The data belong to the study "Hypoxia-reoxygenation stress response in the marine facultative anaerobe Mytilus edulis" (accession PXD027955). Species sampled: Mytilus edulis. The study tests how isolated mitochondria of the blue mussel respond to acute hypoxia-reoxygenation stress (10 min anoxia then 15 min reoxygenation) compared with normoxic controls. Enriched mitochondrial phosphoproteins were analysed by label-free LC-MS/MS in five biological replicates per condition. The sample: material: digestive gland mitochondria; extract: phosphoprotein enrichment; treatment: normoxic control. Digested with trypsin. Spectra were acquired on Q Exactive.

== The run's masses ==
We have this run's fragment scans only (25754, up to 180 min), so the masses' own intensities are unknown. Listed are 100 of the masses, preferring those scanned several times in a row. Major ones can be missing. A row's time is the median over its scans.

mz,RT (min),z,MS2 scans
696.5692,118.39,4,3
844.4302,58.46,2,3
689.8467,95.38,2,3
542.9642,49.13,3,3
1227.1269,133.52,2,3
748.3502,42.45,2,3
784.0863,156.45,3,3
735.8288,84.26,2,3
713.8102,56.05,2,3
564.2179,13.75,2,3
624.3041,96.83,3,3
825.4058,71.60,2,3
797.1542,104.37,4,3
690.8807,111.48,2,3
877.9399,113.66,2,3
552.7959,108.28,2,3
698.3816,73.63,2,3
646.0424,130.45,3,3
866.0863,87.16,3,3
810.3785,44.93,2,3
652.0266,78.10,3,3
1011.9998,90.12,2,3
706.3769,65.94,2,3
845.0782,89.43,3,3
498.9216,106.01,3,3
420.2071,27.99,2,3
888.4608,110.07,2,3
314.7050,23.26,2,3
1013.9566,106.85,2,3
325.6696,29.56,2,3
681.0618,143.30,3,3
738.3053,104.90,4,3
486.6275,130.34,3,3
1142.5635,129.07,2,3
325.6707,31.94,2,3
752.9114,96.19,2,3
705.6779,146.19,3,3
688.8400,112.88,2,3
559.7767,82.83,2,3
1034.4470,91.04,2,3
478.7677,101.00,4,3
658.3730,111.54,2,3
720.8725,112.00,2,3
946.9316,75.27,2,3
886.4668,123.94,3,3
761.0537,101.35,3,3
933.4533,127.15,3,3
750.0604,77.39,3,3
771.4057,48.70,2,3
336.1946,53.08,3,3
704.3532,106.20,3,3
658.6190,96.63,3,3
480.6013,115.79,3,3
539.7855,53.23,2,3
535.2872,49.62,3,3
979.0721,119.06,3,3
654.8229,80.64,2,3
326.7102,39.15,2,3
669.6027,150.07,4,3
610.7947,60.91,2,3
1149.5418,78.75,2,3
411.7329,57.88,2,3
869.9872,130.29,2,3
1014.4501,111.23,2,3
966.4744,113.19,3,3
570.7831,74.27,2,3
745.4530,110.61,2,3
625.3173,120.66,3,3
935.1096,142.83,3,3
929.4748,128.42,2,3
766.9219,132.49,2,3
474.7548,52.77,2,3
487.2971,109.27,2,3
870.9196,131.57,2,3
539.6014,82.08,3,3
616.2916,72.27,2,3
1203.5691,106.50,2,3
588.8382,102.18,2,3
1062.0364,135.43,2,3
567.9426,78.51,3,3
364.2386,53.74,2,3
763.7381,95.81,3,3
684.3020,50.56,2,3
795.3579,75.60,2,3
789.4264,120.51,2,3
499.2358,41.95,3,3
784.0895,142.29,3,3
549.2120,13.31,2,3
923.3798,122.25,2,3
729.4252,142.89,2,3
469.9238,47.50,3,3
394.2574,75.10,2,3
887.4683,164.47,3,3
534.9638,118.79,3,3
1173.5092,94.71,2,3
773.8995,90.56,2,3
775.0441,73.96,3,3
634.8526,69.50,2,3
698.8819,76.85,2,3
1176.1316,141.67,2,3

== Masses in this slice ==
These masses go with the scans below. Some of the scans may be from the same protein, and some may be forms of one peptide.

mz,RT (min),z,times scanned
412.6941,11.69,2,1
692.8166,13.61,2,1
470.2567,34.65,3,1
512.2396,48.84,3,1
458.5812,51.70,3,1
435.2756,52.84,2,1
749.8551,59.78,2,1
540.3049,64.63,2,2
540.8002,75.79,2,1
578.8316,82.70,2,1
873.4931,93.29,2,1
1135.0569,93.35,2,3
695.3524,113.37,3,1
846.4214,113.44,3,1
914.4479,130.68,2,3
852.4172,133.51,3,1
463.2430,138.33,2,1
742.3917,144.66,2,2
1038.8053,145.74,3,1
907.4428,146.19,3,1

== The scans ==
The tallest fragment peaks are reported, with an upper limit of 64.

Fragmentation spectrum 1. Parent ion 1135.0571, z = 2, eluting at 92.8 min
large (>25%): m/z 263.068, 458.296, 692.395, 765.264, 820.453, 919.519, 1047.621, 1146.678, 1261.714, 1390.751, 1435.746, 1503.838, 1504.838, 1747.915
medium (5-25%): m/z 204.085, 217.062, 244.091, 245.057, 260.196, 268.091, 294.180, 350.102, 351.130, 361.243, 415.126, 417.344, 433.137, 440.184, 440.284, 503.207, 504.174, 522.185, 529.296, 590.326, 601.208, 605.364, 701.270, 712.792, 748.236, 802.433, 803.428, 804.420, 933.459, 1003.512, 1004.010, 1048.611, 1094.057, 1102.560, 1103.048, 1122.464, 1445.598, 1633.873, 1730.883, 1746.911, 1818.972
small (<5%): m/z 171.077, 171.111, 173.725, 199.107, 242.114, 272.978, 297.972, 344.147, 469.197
Peak labels: none
Sequence: no reliable match

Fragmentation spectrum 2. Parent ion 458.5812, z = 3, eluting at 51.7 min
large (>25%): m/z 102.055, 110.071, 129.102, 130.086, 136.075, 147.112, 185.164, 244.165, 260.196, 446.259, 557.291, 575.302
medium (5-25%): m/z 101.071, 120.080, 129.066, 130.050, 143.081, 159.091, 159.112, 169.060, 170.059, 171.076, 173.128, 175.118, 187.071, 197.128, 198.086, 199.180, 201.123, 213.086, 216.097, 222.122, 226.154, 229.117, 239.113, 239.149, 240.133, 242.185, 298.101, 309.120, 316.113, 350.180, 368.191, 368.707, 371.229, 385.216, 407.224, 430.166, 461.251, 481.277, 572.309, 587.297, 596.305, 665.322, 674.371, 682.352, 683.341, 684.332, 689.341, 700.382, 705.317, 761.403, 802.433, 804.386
Peak labels:
a1: 101.071
immonium E: 102.055
b2-H2O^2: 120.080
y1-H2O: 129.102
y1-NH3: 130.086
y1: 147.112
int EG-H2O: 169.060
int EG: 187.071
int LD-CO: 201.123
int LD: 229.117
b2-H2O: 239.149
b2-NH3: 240.133
y2-H2O: 242.185
y2: 260.196
int EGE-H2O: 298.101
int EGE: 316.113
b3-NH3: 368.191
y3-H2O: 371.229
b3: 385.216
y4: 446.259
b4-NH3: 481.277
y5-H2O: 557.291
y5: 575.302
b5-NH3: 596.305
y6: 674.371
b6-H2O: 682.352
y7: 761.403
Sequence: QKQLDSVEGELK
Certainty: very high, 99%
Source protein: Oligomycin sensitivity conferral protein (MEDL_12134, A0A8S3QNZ0)

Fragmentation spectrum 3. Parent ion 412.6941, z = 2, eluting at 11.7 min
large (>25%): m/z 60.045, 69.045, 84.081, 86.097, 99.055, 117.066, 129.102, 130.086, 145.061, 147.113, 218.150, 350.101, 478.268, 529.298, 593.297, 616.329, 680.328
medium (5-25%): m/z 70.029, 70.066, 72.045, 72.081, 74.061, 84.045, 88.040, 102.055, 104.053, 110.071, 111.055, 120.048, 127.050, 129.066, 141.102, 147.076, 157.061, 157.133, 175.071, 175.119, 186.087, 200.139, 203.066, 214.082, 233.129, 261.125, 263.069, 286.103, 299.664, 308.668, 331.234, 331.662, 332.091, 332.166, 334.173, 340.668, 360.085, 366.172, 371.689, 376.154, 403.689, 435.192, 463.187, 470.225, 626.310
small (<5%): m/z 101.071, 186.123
Peak labels:
immonium S: 60.045
immonium K-NH3: 84.081
immonium L/I: 86.097
immonium D: 88.040
immonium M: 104.053
a2: 117.066
b2-H2O: 127.050
y1-H2O: 129.102
y1-NH3: 130.086
b2: 145.061
y1: 147.113
y2-H2O: 200.139
b3-H2O: 214.082
y2: 218.150
y6-CH4SO^2: 308.668
y3: 331.234
y6-H2O^2: 331.662
int SDM[Oxidation]-H2O: 332.091
int M[Oxidation]IA: 332.166
y6^2: 340.668
int SDM[Oxidation]: 350.101
int DM[Oxidation]I: 376.154
precursor-H2O^2: 403.689
int SDM[Oxidation]I: 463.187
y4: 478.268
y5-CH4SO: 529.298
y5: 593.297
y6-CH4SO: 616.329
y6: 680.328
Sequence: GSSDM[Oxidation]IAK
Certainty: very high, 99%
Source protein: Delta-1-pyrroline-5-carboxylate synthase (MEDL_37784, A0A8S3T1Z1)

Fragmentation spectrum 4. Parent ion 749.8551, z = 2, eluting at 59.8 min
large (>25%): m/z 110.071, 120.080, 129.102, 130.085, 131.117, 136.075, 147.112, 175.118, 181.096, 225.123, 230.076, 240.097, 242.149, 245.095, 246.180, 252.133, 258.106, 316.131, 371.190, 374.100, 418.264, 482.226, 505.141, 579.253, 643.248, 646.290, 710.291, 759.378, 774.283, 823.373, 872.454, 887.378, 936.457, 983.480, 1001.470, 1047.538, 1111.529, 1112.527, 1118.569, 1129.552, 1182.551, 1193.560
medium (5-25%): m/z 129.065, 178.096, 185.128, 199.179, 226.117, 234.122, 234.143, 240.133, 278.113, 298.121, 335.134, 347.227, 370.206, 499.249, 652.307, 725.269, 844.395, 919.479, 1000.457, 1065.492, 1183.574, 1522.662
Peak labels:
y1: 175.118
b2-NH3: 225.123
b2: 242.149
b3: 370.206
b4-NH3: 482.226
b4: 499.249
y5-CH4SO: 579.253
y5: 643.248
y6-CH4SO: 710.291
y6: 774.283
y7-CH4SO: 823.373
y7: 887.378
y8-CH4SO: 936.457
y8: 1000.457
y10-CH4SO: 1193.560
Sequence: LQQEIIMSM[Oxidation]SM[Oxidation]R
Certainty: high, 95%
Source protein: Delta-1-pyrroline-5-carboxylate synthase (MEDL_37784, A0A8S3T1Z1)

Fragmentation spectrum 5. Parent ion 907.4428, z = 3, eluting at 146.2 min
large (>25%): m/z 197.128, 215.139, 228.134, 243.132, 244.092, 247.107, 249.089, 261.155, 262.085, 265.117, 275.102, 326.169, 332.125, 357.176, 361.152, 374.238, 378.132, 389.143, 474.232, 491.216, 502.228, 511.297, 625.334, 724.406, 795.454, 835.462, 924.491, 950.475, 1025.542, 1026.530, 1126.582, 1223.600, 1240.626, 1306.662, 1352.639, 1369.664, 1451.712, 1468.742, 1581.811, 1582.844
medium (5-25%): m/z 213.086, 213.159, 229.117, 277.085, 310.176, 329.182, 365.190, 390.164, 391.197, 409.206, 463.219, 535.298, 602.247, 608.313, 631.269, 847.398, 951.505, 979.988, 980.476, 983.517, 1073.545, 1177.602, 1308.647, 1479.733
Peak labels:
int LT-H2O: 197.128
int IV: 213.159
int LT: 215.139
int IN: 228.134
int VE: 229.117
int LE: 243.132
int EN: 244.092
int TM[Oxidation]: 249.089
y2: 261.155
a2: 265.117
b2-H2O: 275.102
int M[Oxidation]E: 277.085
b3-H2O: 332.125
int GGLE: 357.176
int NHI: 365.190
y3: 374.238
int TM[Oxidation]E: 378.132
b4-H2O: 389.143
int YGGL: 391.197
int ELTM[Oxidation]: 491.216
b5-H2O: 502.228
y4: 511.297
y5-NH3: 608.313
y5: 625.334
b6-H2O: 631.269
y6: 724.406
y7: 795.454
y8: 924.491
y17^2: 979.988
y9: 1025.542
y10: 1126.582
y21-NH3^2: 1177.602
y11-NH3: 1223.600
y11: 1240.626
y12-NH3: 1352.639
y12: 1369.664
y13-NH3: 1451.712
y13: 1468.742
y14: 1581.811
Sequence: EYGGLELTM[Oxidation]EIVENTTEAVNHINK
Certainty: very high, 99%
Source protein: Delta-1-pyrroline-5-carboxylate synthase (MEDL_37784, A0A8S3T1Z1)

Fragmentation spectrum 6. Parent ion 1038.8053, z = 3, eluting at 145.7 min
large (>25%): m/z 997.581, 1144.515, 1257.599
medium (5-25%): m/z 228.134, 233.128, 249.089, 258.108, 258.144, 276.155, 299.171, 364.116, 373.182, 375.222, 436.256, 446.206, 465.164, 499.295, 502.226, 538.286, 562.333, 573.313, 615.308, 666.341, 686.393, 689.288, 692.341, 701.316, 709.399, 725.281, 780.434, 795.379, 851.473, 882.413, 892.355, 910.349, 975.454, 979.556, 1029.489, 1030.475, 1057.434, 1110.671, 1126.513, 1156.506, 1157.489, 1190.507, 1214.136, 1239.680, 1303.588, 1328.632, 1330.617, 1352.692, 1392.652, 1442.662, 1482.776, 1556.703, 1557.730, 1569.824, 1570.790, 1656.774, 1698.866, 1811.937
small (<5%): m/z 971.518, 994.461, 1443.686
Peak labels:
b2: 249.089
y2-H2O: 258.144
y2: 276.155
int NAL: 299.171
b3: 364.116
y3: 375.222
b4: 465.164
y4: 538.286
y5: 666.341
int PYGQFV: 692.341
b6: 725.281
y6: 795.379
y7: 882.413
b8-H2O: 892.355
b8: 910.349
y8: 1029.489
b9: 1057.434
y9-H2O: 1126.513
y9: 1144.515
b10: 1156.506
y10: 1257.599
y11: 1328.632
y12: 1442.662
y13: 1556.703
Sequence: TM[Oxidation]DTPYGQFVSSQVNNALDFSEQYVEK via the M+1 peak
Certainty: high, 90%
Source protein: PLIN2 (MEDL_52588, A0A8S3UGE5)

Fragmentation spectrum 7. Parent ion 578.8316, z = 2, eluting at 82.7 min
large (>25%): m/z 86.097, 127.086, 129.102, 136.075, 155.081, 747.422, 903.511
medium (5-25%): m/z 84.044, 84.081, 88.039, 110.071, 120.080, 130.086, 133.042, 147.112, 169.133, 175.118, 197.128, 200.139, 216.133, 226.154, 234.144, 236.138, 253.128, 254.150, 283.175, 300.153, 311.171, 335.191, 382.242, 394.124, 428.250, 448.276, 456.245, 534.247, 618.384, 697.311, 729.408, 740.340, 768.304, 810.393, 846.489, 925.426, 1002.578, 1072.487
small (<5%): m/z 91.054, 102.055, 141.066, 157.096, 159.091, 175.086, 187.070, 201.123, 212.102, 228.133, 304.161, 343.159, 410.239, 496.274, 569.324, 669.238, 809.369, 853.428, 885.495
Peak labels:
immonium E-H2O: 84.044
immonium K-NH3: 84.081
immonium L/I: 86.097
immonium E: 102.055
a2: 127.086
y1-H2O: 129.102
y1-NH3: 130.086
y1: 147.112
b2: 155.081
int VG: 157.096
int PV-CO: 169.133
int EG: 187.070
int PV: 197.128
y2-H2O: 216.133
a3: 226.154
y2: 234.144
b3-H2O: 236.138
b3: 254.150
a4: 283.175
int EGL: 300.153
b4: 311.171
y3: 335.191
int GVEG: 343.159
a5: 382.242
b5: 410.239
y4: 448.276
y6: 618.384
y7-H2O: 729.408
y7: 747.422
y8: 846.489
y9-H2O: 885.495
y9: 903.511
y10: 1002.578
Sequence: GPVGVEGLLTSK
Certainty: very high, 99%
Source protein: Delta-1-pyrroline-5-carboxylate synthase (MEDL_37784, A0A8S3T1Z1)

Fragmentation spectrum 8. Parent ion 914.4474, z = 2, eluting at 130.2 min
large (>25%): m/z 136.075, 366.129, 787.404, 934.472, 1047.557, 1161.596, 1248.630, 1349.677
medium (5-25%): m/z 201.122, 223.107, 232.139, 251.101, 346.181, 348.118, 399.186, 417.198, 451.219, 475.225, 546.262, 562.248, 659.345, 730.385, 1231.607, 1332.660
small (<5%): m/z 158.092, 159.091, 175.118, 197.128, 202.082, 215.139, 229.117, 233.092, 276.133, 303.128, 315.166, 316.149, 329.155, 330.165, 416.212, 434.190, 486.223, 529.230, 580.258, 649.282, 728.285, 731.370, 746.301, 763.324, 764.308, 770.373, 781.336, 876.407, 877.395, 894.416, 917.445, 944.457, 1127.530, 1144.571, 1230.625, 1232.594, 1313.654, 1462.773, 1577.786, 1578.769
Peak labels:
immonium Y: 136.075
y1-NH3: 158.092
y1: 175.118
int LT-H2O: 197.128
int DL-CO: 201.122
int SN: 202.082
int LT: 215.139
a2: 223.107
int DL: 229.117
y2: 232.139
b2-H2O: 233.092
b2: 251.101
int FGA: 276.133
int TSN: 303.128
int SNL: 315.166
int SDL: 316.149
y3-NH3: 329.155
int DLT: 330.165
y3: 346.181
b3-H2O: 348.118
b3: 366.129
int LTSN: 416.212
int SDLT: 417.198
y4: 475.225
y5-NH3: 529.230
y5: 546.262
b5-H2O: 562.248
b5: 580.258
b6-H2O: 649.282
y6: 659.345
y7: 730.385
b7-H2O: 763.324
b7-NH3: 764.308
y8-NH3: 770.373
b7: 781.336
y8: 787.404
b8-H2O: 876.407
b8-NH3: 877.395
b8: 894.416
y9-NH3: 917.445
y9: 934.472
y10: 1047.557
y11-NH3: 1144.571
y11: 1161.596
y12-H2O: 1230.625
y12-NH3: 1231.607
y12: 1248.630
y13-NH3: 1332.660
y13: 1349.677
y14: 1462.773
y15: 1577.786
Sequence: YSDLTSNLFGALAENGR
Certainty: very high, 99%
Source protein: Oligomycin sensitivity conferral protein (MEDL_12134, A0A8S3QNZ0)

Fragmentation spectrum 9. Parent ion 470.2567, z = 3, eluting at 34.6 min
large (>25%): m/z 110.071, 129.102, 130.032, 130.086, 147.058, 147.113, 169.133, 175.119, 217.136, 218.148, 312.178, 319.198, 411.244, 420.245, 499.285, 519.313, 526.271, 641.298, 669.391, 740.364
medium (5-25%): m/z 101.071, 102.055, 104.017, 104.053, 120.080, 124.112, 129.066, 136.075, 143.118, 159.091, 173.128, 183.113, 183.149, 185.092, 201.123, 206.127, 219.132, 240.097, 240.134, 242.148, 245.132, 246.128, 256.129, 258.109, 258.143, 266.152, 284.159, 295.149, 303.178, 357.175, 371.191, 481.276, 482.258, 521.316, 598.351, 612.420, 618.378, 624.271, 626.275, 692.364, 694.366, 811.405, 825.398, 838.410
Peak labels: none
Sequence: unknown

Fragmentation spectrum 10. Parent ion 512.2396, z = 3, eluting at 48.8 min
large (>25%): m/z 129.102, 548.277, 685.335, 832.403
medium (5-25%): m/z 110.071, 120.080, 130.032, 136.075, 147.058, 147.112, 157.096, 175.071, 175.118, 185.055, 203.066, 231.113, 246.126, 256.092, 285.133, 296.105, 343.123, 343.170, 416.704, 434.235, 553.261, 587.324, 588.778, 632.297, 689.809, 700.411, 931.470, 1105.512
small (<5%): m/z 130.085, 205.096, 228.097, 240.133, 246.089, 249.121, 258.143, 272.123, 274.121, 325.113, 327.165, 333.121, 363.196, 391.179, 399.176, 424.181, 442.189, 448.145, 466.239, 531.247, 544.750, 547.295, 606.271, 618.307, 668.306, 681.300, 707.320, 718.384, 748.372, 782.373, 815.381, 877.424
Peak labels:
immonium H: 110.071
immonium F: 120.080
a2: 129.102
b2: 157.096
int DS-CO: 175.071
y1: 175.118
int DS-H2O: 185.055
int DS: 203.066
int AC[Propionamide]: 246.089
int C[Propionamide]V-CO: 246.126
b3: 272.123
int C[Propionamide]V: 274.121
int FH: 285.133
int SAC[Propionamide]: 333.121
y6^2: 343.170
y3: 363.196
int FHN: 399.176
y7^2: 416.704
y4: 434.235
int DSAC[Propionamide]: 448.145
y8^2: 466.239
y5-NH3: 531.247
y9-NH3^2: 544.750
y5: 548.277
y9^2: 553.261
y10^2: 588.778
y11^2: 632.297
y6-NH3: 668.306
y12-NH3^2: 681.300
y6: 685.335
y12^2: 689.809
y7-NH3: 815.381
y7: 832.403
y8: 931.470
y9: 1105.512
Sequence: GVDSAC[Propionamide]VFHNASTR
Certainty: high, 90%
Source protein: Delta-1-pyrroline-5-carboxylate synthase (MEDL_37784, A0A8S3T1Z1)

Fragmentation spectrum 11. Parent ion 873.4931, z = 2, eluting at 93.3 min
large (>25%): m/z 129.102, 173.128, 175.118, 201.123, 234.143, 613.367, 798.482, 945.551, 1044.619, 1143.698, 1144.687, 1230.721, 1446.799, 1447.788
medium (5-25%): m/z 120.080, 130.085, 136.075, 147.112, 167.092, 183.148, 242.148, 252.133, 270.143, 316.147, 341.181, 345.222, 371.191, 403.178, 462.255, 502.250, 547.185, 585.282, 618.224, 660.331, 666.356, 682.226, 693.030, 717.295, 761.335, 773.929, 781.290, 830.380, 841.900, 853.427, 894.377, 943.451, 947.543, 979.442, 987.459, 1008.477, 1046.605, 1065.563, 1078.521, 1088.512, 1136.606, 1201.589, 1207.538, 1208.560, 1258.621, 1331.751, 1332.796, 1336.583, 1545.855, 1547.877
Peak labels:
immonium F: 120.080
a2: 173.128
y1: 175.118
b2: 201.123
int VDT: 316.147
b6-H2O: 585.282
y5: 613.367
y7: 798.482
y8: 945.551
y9: 1044.619
y10: 1143.698
y11: 1230.721
y12: 1331.751
y13: 1446.799
y14: 1545.855
Sequence: TVVDTSVVFGKPLVER
Certainty: very high, 99%
Source protein: PLIN2 (MEDL_52588, A0A8S3UGE5)

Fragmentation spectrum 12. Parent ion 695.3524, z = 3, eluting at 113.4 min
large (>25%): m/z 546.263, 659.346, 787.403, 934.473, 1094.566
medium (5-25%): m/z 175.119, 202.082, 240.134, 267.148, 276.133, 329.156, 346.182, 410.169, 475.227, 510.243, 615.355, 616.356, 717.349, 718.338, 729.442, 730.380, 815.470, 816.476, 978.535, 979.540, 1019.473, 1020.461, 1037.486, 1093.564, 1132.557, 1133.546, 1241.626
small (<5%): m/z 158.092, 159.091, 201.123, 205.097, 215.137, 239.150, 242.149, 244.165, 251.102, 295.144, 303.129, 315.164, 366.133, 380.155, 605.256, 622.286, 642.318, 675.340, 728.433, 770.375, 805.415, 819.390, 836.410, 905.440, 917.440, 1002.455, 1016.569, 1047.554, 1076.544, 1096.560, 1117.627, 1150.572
Against scan 8, this peptide measures about 256.16 Da heavier. The peaks in common include that scan's y3, y4, y5, y6, y7, y8, y9 and y10. Moved by the same mass: that scan's b3 to 622.286 (b5 here), b5 to 836.410 (b7 here), b7 to 1037.486 (b9 here), b8 to 1150.572 (b10 here).
Peak labels:
y1-NH3: 158.092
y1: 175.119
int SN: 202.082
int FG: 205.097
int LT: 215.137
b2-H2O: 239.150
b2-NH3: 240.134
int GAL: 242.149
int YS: 251.102
int FGA: 276.133
b5-NH3^2: 303.129
int SNL: 315.164
y3-NH3: 329.156
y3: 346.182
y4: 475.227
b9-H2O^2: 510.243
y5: 546.263
b5-NH3: 605.256
b5: 622.286
y6-NH3: 642.318
y6: 659.346
y13^2: 675.340
b6-H2O: 717.349
b6-NH3: 718.338
y7: 730.380
y8-NH3: 770.375
y8: 787.403
b15^2: 805.415
b7-NH3: 819.390
b7: 836.410
b8-H2O: 905.440
y9-NH3: 917.440
y9: 934.473
b9-H2O: 1019.473
b9-NH3: 1020.461
b9: 1037.486
y10: 1047.554
b10-H2O: 1132.557
b10-NH3: 1133.546
b10: 1150.572
Sequence: QKYSDLTSNLFGALAENGR
Certainty: very high, 99%
Source protein: Oligomycin sensitivity conferral protein (MEDL_12134, A0A8S3QNZ0)
Apparently also in the isolation window: FFDYSINNVLR [z=2] - b2 295.144, b3 410.169, y5 615.355, y7 815.470, y8 978.535, y9 1093.564

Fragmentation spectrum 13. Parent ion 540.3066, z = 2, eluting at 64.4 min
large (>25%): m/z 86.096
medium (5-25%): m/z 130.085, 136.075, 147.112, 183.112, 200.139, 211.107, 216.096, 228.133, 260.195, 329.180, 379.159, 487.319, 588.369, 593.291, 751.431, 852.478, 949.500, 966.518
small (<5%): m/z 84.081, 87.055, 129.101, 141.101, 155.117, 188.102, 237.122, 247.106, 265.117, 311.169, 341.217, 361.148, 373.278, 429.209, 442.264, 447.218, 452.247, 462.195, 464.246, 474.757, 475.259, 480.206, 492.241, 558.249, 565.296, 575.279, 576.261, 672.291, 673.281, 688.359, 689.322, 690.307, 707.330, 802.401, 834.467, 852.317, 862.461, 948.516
Peak labels:
immonium K-NH3: 84.081
immonium L/I: 86.096
immonium N: 87.055
y1-H2O: 129.101
y1-NH3: 130.085
immonium Y: 136.075
y1: 147.112
int NT-CO: 188.102
a2: 200.139
b2-NH3: 211.107
int NT: 216.096
b2: 228.133
int TY-CO: 237.122
int TY-H2O: 247.106
y2: 260.195
int TY: 265.117
b3-H2O: 311.169
b3: 329.180
int NLI: 341.217
int NTY-H2O: 361.148
y3: 373.278
int NTY: 379.159
int TNLI: 442.264
a4: 464.246
y8-H2O^2: 474.757
y8-H2O^2 M+1: 475.259
int NTYT: 480.206
y4: 487.319
b4: 492.241
a5: 565.296
b5-H2O: 575.279
b5-NH3: 576.261
y5: 588.369
b5: 593.291
b6-H2O: 689.322
b6-NH3: 690.307
b6: 707.330
y6: 751.431
b7-H2O: 802.401
y7-H2O: 834.467
y7: 852.478
y8-H2O: 948.516
y8-NH3: 949.500
y8: 966.518
Sequence: INTYTNLIK
Certainty: very high, 99%
Source protein: Oligomycin sensitivity conferral protein (MEDL_12134, A0A8S3QNZ0)

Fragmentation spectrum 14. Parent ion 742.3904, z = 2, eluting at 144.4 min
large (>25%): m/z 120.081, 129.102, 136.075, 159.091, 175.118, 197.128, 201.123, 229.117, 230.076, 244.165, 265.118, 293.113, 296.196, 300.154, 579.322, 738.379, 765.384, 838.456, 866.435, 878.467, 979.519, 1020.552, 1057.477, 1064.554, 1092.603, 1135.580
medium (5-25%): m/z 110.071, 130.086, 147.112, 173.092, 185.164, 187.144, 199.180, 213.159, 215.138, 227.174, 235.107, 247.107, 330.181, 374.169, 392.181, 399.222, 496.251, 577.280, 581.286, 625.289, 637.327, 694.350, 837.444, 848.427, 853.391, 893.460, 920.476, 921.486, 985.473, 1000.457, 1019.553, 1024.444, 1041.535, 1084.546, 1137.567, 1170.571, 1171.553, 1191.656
Peak labels:
immonium F: 120.081
immonium W: 159.091
y1: 175.118
b2: 235.107
int IAD: 300.154
b3-H2O: 330.181
y5: 579.322
y6: 694.350
y7: 765.384
y8: 878.467
y9: 1064.554
y10: 1135.580
Sequence: FSIAWIADSGFLR via the M+1 peak
Certainty: very high, 99%
Source protein: AADACL3_4 (MEDL_23449, A0A8S3RRH1)
Apparently also in the isolation window: EYVLLQLEASYR [z=2] - b2 293.113, b3 392.181, y4 496.251, y5 625.289, y6 738.379, y7 866.435, y8 979.519, y9 1092.603

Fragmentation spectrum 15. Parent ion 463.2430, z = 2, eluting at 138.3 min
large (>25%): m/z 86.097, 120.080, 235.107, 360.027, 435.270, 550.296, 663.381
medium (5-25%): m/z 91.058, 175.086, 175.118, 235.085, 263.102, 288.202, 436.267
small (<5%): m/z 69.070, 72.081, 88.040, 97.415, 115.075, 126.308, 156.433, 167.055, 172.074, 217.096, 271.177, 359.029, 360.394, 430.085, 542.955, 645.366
Peak labels:
immonium L/I: 86.097
a1: 88.040
immonium F: 120.080
y1: 175.118
a2: 235.107
b2: 263.102
y2-NH3: 271.177
y2: 288.202
y3: 435.270
y4: 550.296
y5-H2O: 645.366
y5: 663.381
Sequence: DFIDFLR
Certainty: high, 90%
Source protein: FCHO (MEDL_32031, A0A8S3SH66)

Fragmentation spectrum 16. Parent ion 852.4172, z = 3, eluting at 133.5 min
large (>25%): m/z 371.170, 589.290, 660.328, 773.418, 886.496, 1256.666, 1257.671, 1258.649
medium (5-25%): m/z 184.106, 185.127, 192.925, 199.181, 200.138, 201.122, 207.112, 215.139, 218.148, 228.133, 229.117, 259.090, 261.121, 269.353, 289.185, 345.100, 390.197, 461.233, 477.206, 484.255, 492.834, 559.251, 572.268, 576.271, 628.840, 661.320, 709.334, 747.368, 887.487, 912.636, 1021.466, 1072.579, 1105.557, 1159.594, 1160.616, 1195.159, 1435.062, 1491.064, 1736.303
Peak labels:
int LA: 185.127
int EV-CO: 201.122
a2: 207.112
int EV: 229.117
int EE: 259.090
int PSW: 371.170
y3: 390.197
y4: 461.233
b4: 477.206
int PSWL: 484.255
b5-NH3: 559.251
y5-NH3: 572.268
b5: 576.271
y5: 589.290
y11^2: 628.840
y6: 660.328
y7: 773.418
y8: 886.496
y9: 1072.579
y10: 1159.594
y11: 1256.666
y11 M+1: 1257.671
Sequence: SFQNVNSYEEVPSWLLAQAQDK via the M+2 peak
Certainty: very high, 98%
Source protein: PLIN2 (MEDL_52588, A0A8S3UGE5)

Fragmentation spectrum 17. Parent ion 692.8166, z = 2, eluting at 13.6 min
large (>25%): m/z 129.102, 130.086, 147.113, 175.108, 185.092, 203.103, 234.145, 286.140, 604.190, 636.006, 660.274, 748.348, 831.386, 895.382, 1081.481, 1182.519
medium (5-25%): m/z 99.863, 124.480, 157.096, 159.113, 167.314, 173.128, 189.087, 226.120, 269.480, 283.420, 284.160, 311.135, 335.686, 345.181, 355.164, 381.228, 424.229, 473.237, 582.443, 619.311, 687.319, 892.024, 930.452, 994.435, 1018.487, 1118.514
Peak labels:
y1-H2O: 129.102
y1-NH3: 130.086
y1: 147.113
a2: 175.108
b2-H2O: 185.092
int TS: 189.087
b2: 203.103
y2: 234.145
b3-H2O: 286.140
y3-NH3: 345.181
y4-NH3: 473.237
y5: 619.311
y6: 748.348
y7-CH4SO: 831.386
b8: 895.382
y8-CH4SO: 930.452
y9: 1081.481
y10: 1182.519
Sequence: TTTSVM[Oxidation]EEQQSK
Certainty: very high, 99%
Source protein: AADACL3_4 (MEDL_23449, A0A8S3RRH1)

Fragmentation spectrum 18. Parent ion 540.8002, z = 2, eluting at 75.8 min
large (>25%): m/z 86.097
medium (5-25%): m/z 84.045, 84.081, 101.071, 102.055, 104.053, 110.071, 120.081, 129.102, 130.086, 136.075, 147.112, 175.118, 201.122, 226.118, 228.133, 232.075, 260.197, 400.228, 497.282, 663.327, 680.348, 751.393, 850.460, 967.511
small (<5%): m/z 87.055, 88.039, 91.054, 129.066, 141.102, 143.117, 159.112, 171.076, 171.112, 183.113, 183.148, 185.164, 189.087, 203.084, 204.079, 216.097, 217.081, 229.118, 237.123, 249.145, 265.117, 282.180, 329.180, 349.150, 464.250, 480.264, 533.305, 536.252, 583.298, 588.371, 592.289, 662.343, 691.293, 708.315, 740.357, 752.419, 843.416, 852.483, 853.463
Against scan 13, the neutral mass is about 0.99 Da heavier. The peaks in common include scan 13's b2, b3, y1 and y2. Moved by the same mass: that scan's b6 to 708.315, y6 to 752.419, y7 to 853.463, y8 to 967.511.
Peak labels:
immonium K-NH3: 84.081
immonium L/I: 86.097
immonium N: 87.055
y1-H2O: 129.102
y1-NH3: 130.086
immonium Y: 136.075
y1: 147.112
b2: 228.133
y2: 260.197
b3: 329.180
b6-NH3: 691.293
b6: 708.315
y6: 752.419
y7: 853.463
y8: 967.511
Sequence: INTYTN[Deamidated]LIK
Certainty: moderate, 65%
Alternative assignments: IN[Deamidated]TYTNLIK [very low, 5%]
Source protein: Oligomycin sensitivity conferral protein (MEDL_12134, A0A8S3QNZ0), if the peptide is right

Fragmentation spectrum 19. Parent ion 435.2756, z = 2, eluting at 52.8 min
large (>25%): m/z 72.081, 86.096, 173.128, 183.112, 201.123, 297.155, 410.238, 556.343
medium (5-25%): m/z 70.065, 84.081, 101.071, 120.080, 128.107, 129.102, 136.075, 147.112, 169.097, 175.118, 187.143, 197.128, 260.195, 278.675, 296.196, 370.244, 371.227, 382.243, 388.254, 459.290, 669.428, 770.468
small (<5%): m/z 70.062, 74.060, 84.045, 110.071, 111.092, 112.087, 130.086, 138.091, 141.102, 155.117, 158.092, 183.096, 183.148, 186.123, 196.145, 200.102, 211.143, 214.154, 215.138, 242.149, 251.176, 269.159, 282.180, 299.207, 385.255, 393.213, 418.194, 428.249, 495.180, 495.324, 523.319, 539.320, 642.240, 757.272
Peak labels:
immonium P: 70.065
immonium Q-NH3: 84.045
immonium K-NH3: 84.081
immonium L/I: 86.096
immonium Q: 101.071
y1-H2O: 129.102
y1-NH3: 130.086
y1: 147.112
a2: 173.128
b2-H2O: 183.112
int IP-CO: 183.148
int QA: 200.102
b2: 201.123
int IP: 211.143
y2: 260.195
y5^2: 278.675
b3-H2O: 296.196
int PQA: 297.155
int IPQA: 410.238
y4: 459.290
b5: 539.320
y5: 556.343
y6: 669.428
Sequence: LSIPQAIK
Certainty: very high, 99%
Source protein: DST (MEDL_9209, A0A8S3QHZ2)

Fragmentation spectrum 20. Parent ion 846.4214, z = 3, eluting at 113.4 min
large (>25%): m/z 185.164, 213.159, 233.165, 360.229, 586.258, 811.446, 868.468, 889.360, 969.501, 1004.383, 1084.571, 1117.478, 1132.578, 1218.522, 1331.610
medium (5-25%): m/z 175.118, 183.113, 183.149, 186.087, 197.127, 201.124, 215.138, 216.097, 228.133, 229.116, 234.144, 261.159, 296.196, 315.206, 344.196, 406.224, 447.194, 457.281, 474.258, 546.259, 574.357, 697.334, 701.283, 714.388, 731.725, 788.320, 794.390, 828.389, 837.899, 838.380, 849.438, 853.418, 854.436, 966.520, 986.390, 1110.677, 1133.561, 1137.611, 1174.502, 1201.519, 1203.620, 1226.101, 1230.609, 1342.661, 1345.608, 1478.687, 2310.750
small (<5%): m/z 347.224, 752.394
Peak labels:
y1: 175.118
y8^2: 406.224
b4: 447.194
b5: 546.259
y7: 714.388
y8: 811.446
y9: 868.468
y10: 969.501
y11: 1132.578
b11-NH3: 1218.522
Sequence: ADLM[Oxidation]VLM[Oxidation]TDVNGIYTGPPGQIGSR
Certainty: high, 90%
Source protein: Delta-1-pyrroline-5-carboxylate synthase (MEDL_37784, A0A8S3T1Z1)

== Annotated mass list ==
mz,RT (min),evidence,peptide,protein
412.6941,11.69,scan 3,GSSDM[Oxidation]IAK,Delta-1-pyrroline-5-carboxylate synthase (A0A8S3T1Z1)
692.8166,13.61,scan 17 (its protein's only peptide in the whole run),TTTSVM[Oxidation]EEQQSK,AADACL3_4 (A0A8S3RRH1) (rests on one peptide)
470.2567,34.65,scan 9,unknown,-
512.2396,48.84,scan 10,GVDSAC[Propionamide]VFHNASTR,Delta-1-pyrroline-5-carboxylate synthase (A0A8S3T1Z1)
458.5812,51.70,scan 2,QKQLDSVEGELK,Oligomycin sensitivity conferral protein (A0A8S3QNZ0)
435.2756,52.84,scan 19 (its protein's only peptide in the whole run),LSIPQAIK,DST (A0A8S3QHZ2) (rests on one peptide)
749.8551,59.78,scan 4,LQQEIIMSM[Oxidation]SM[Oxidation]R,Delta-1-pyrroline-5-carboxylate synthase (A0A8S3T1Z1)
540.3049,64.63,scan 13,INTYTNLIK,Oligomycin sensitivity conferral protein (A0A8S3QNZ0)
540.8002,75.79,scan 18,INTYTN[Deamidated]LIK (uncertain),"Oligomycin sensitivity conferral protein (A0A8S3QNZ0), if the peptide is right"
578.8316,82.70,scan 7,GPVGVEGLLTSK,Delta-1-pyrroline-5-carboxylate synthase (A0A8S3T1Z1)
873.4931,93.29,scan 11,TVVDTSVVFGKPLVER,PLIN2 (A0A8S3UGE5)
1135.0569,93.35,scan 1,unknown,-
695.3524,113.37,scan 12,QKYSDLTSNLFGALAENGR,Oligomycin sensitivity conferral protein (A0A8S3QNZ0)
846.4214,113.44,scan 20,ADLM[Oxidation]VLM[Oxidation]TDVNGIYTGPPGQIGSR,Delta-1-pyrroline-5-carboxylate synthase (A0A8S3T1Z1)
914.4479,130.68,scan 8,YSDLTSNLFGALAENGR,Oligomycin sensitivity conferral protein (A0A8S3QNZ0)
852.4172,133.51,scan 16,SFQNVNSYEEVPSWLLAQAQDK via the M+2 peak,PLIN2 (A0A8S3UGE5)
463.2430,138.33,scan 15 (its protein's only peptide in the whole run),DFIDFLR,FCHO (A0A8S3SH66) (rests on one peptide)
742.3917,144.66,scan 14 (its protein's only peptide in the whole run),FSIAWIADSGFLR via the M+1 peak,AADACL3_4 (A0A8S3RRH1) (rests on one peptide)
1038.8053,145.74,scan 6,TM[Oxidation]DTPYGQFVSSQVNNALDFSEQYVEK via the M+1 peak,PLIN2 (A0A8S3UGE5)
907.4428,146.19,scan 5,EYGGLELTM[Oxidation]EIVENTTEAVNHINK,Delta-1-pyrroline-5-carboxylate synthase (A0A8S3T1Z1)

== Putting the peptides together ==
- Scans 2, 8, 12 and 13: 4 peptides of Oligomycin sensitivity conferral protein (MEDL_12134, A0A8S3QNZ0). These scans cover residues 47-58, 95-113 and 198-206 of its 209 residues. Scan 18 may belong here too.
- Scans 3, 4, 5, 7, 10 and 20: 6 peptides of Delta-1-pyrroline-5-carboxylate synthase (MEDL_37784, A0A8S3T1Z1). These scans cover residues 152-163, 279-302, 531-538, 564-587, 610-623 and 647-658 of its 705 residues.
- Scans 6, 11 and 16: 3 peptides of PLIN2 (MEDL_52588, A0A8S3UGE5). These scans cover residues 8-23, 115-141 and 307-328 of its 388 residues.
- Scans 14 and 17: 2 peptides of AADACL3_4 (MEDL_23449, A0A8S3RRH1). These scans cover residues 2-13 and 408-420 of its 943 residues.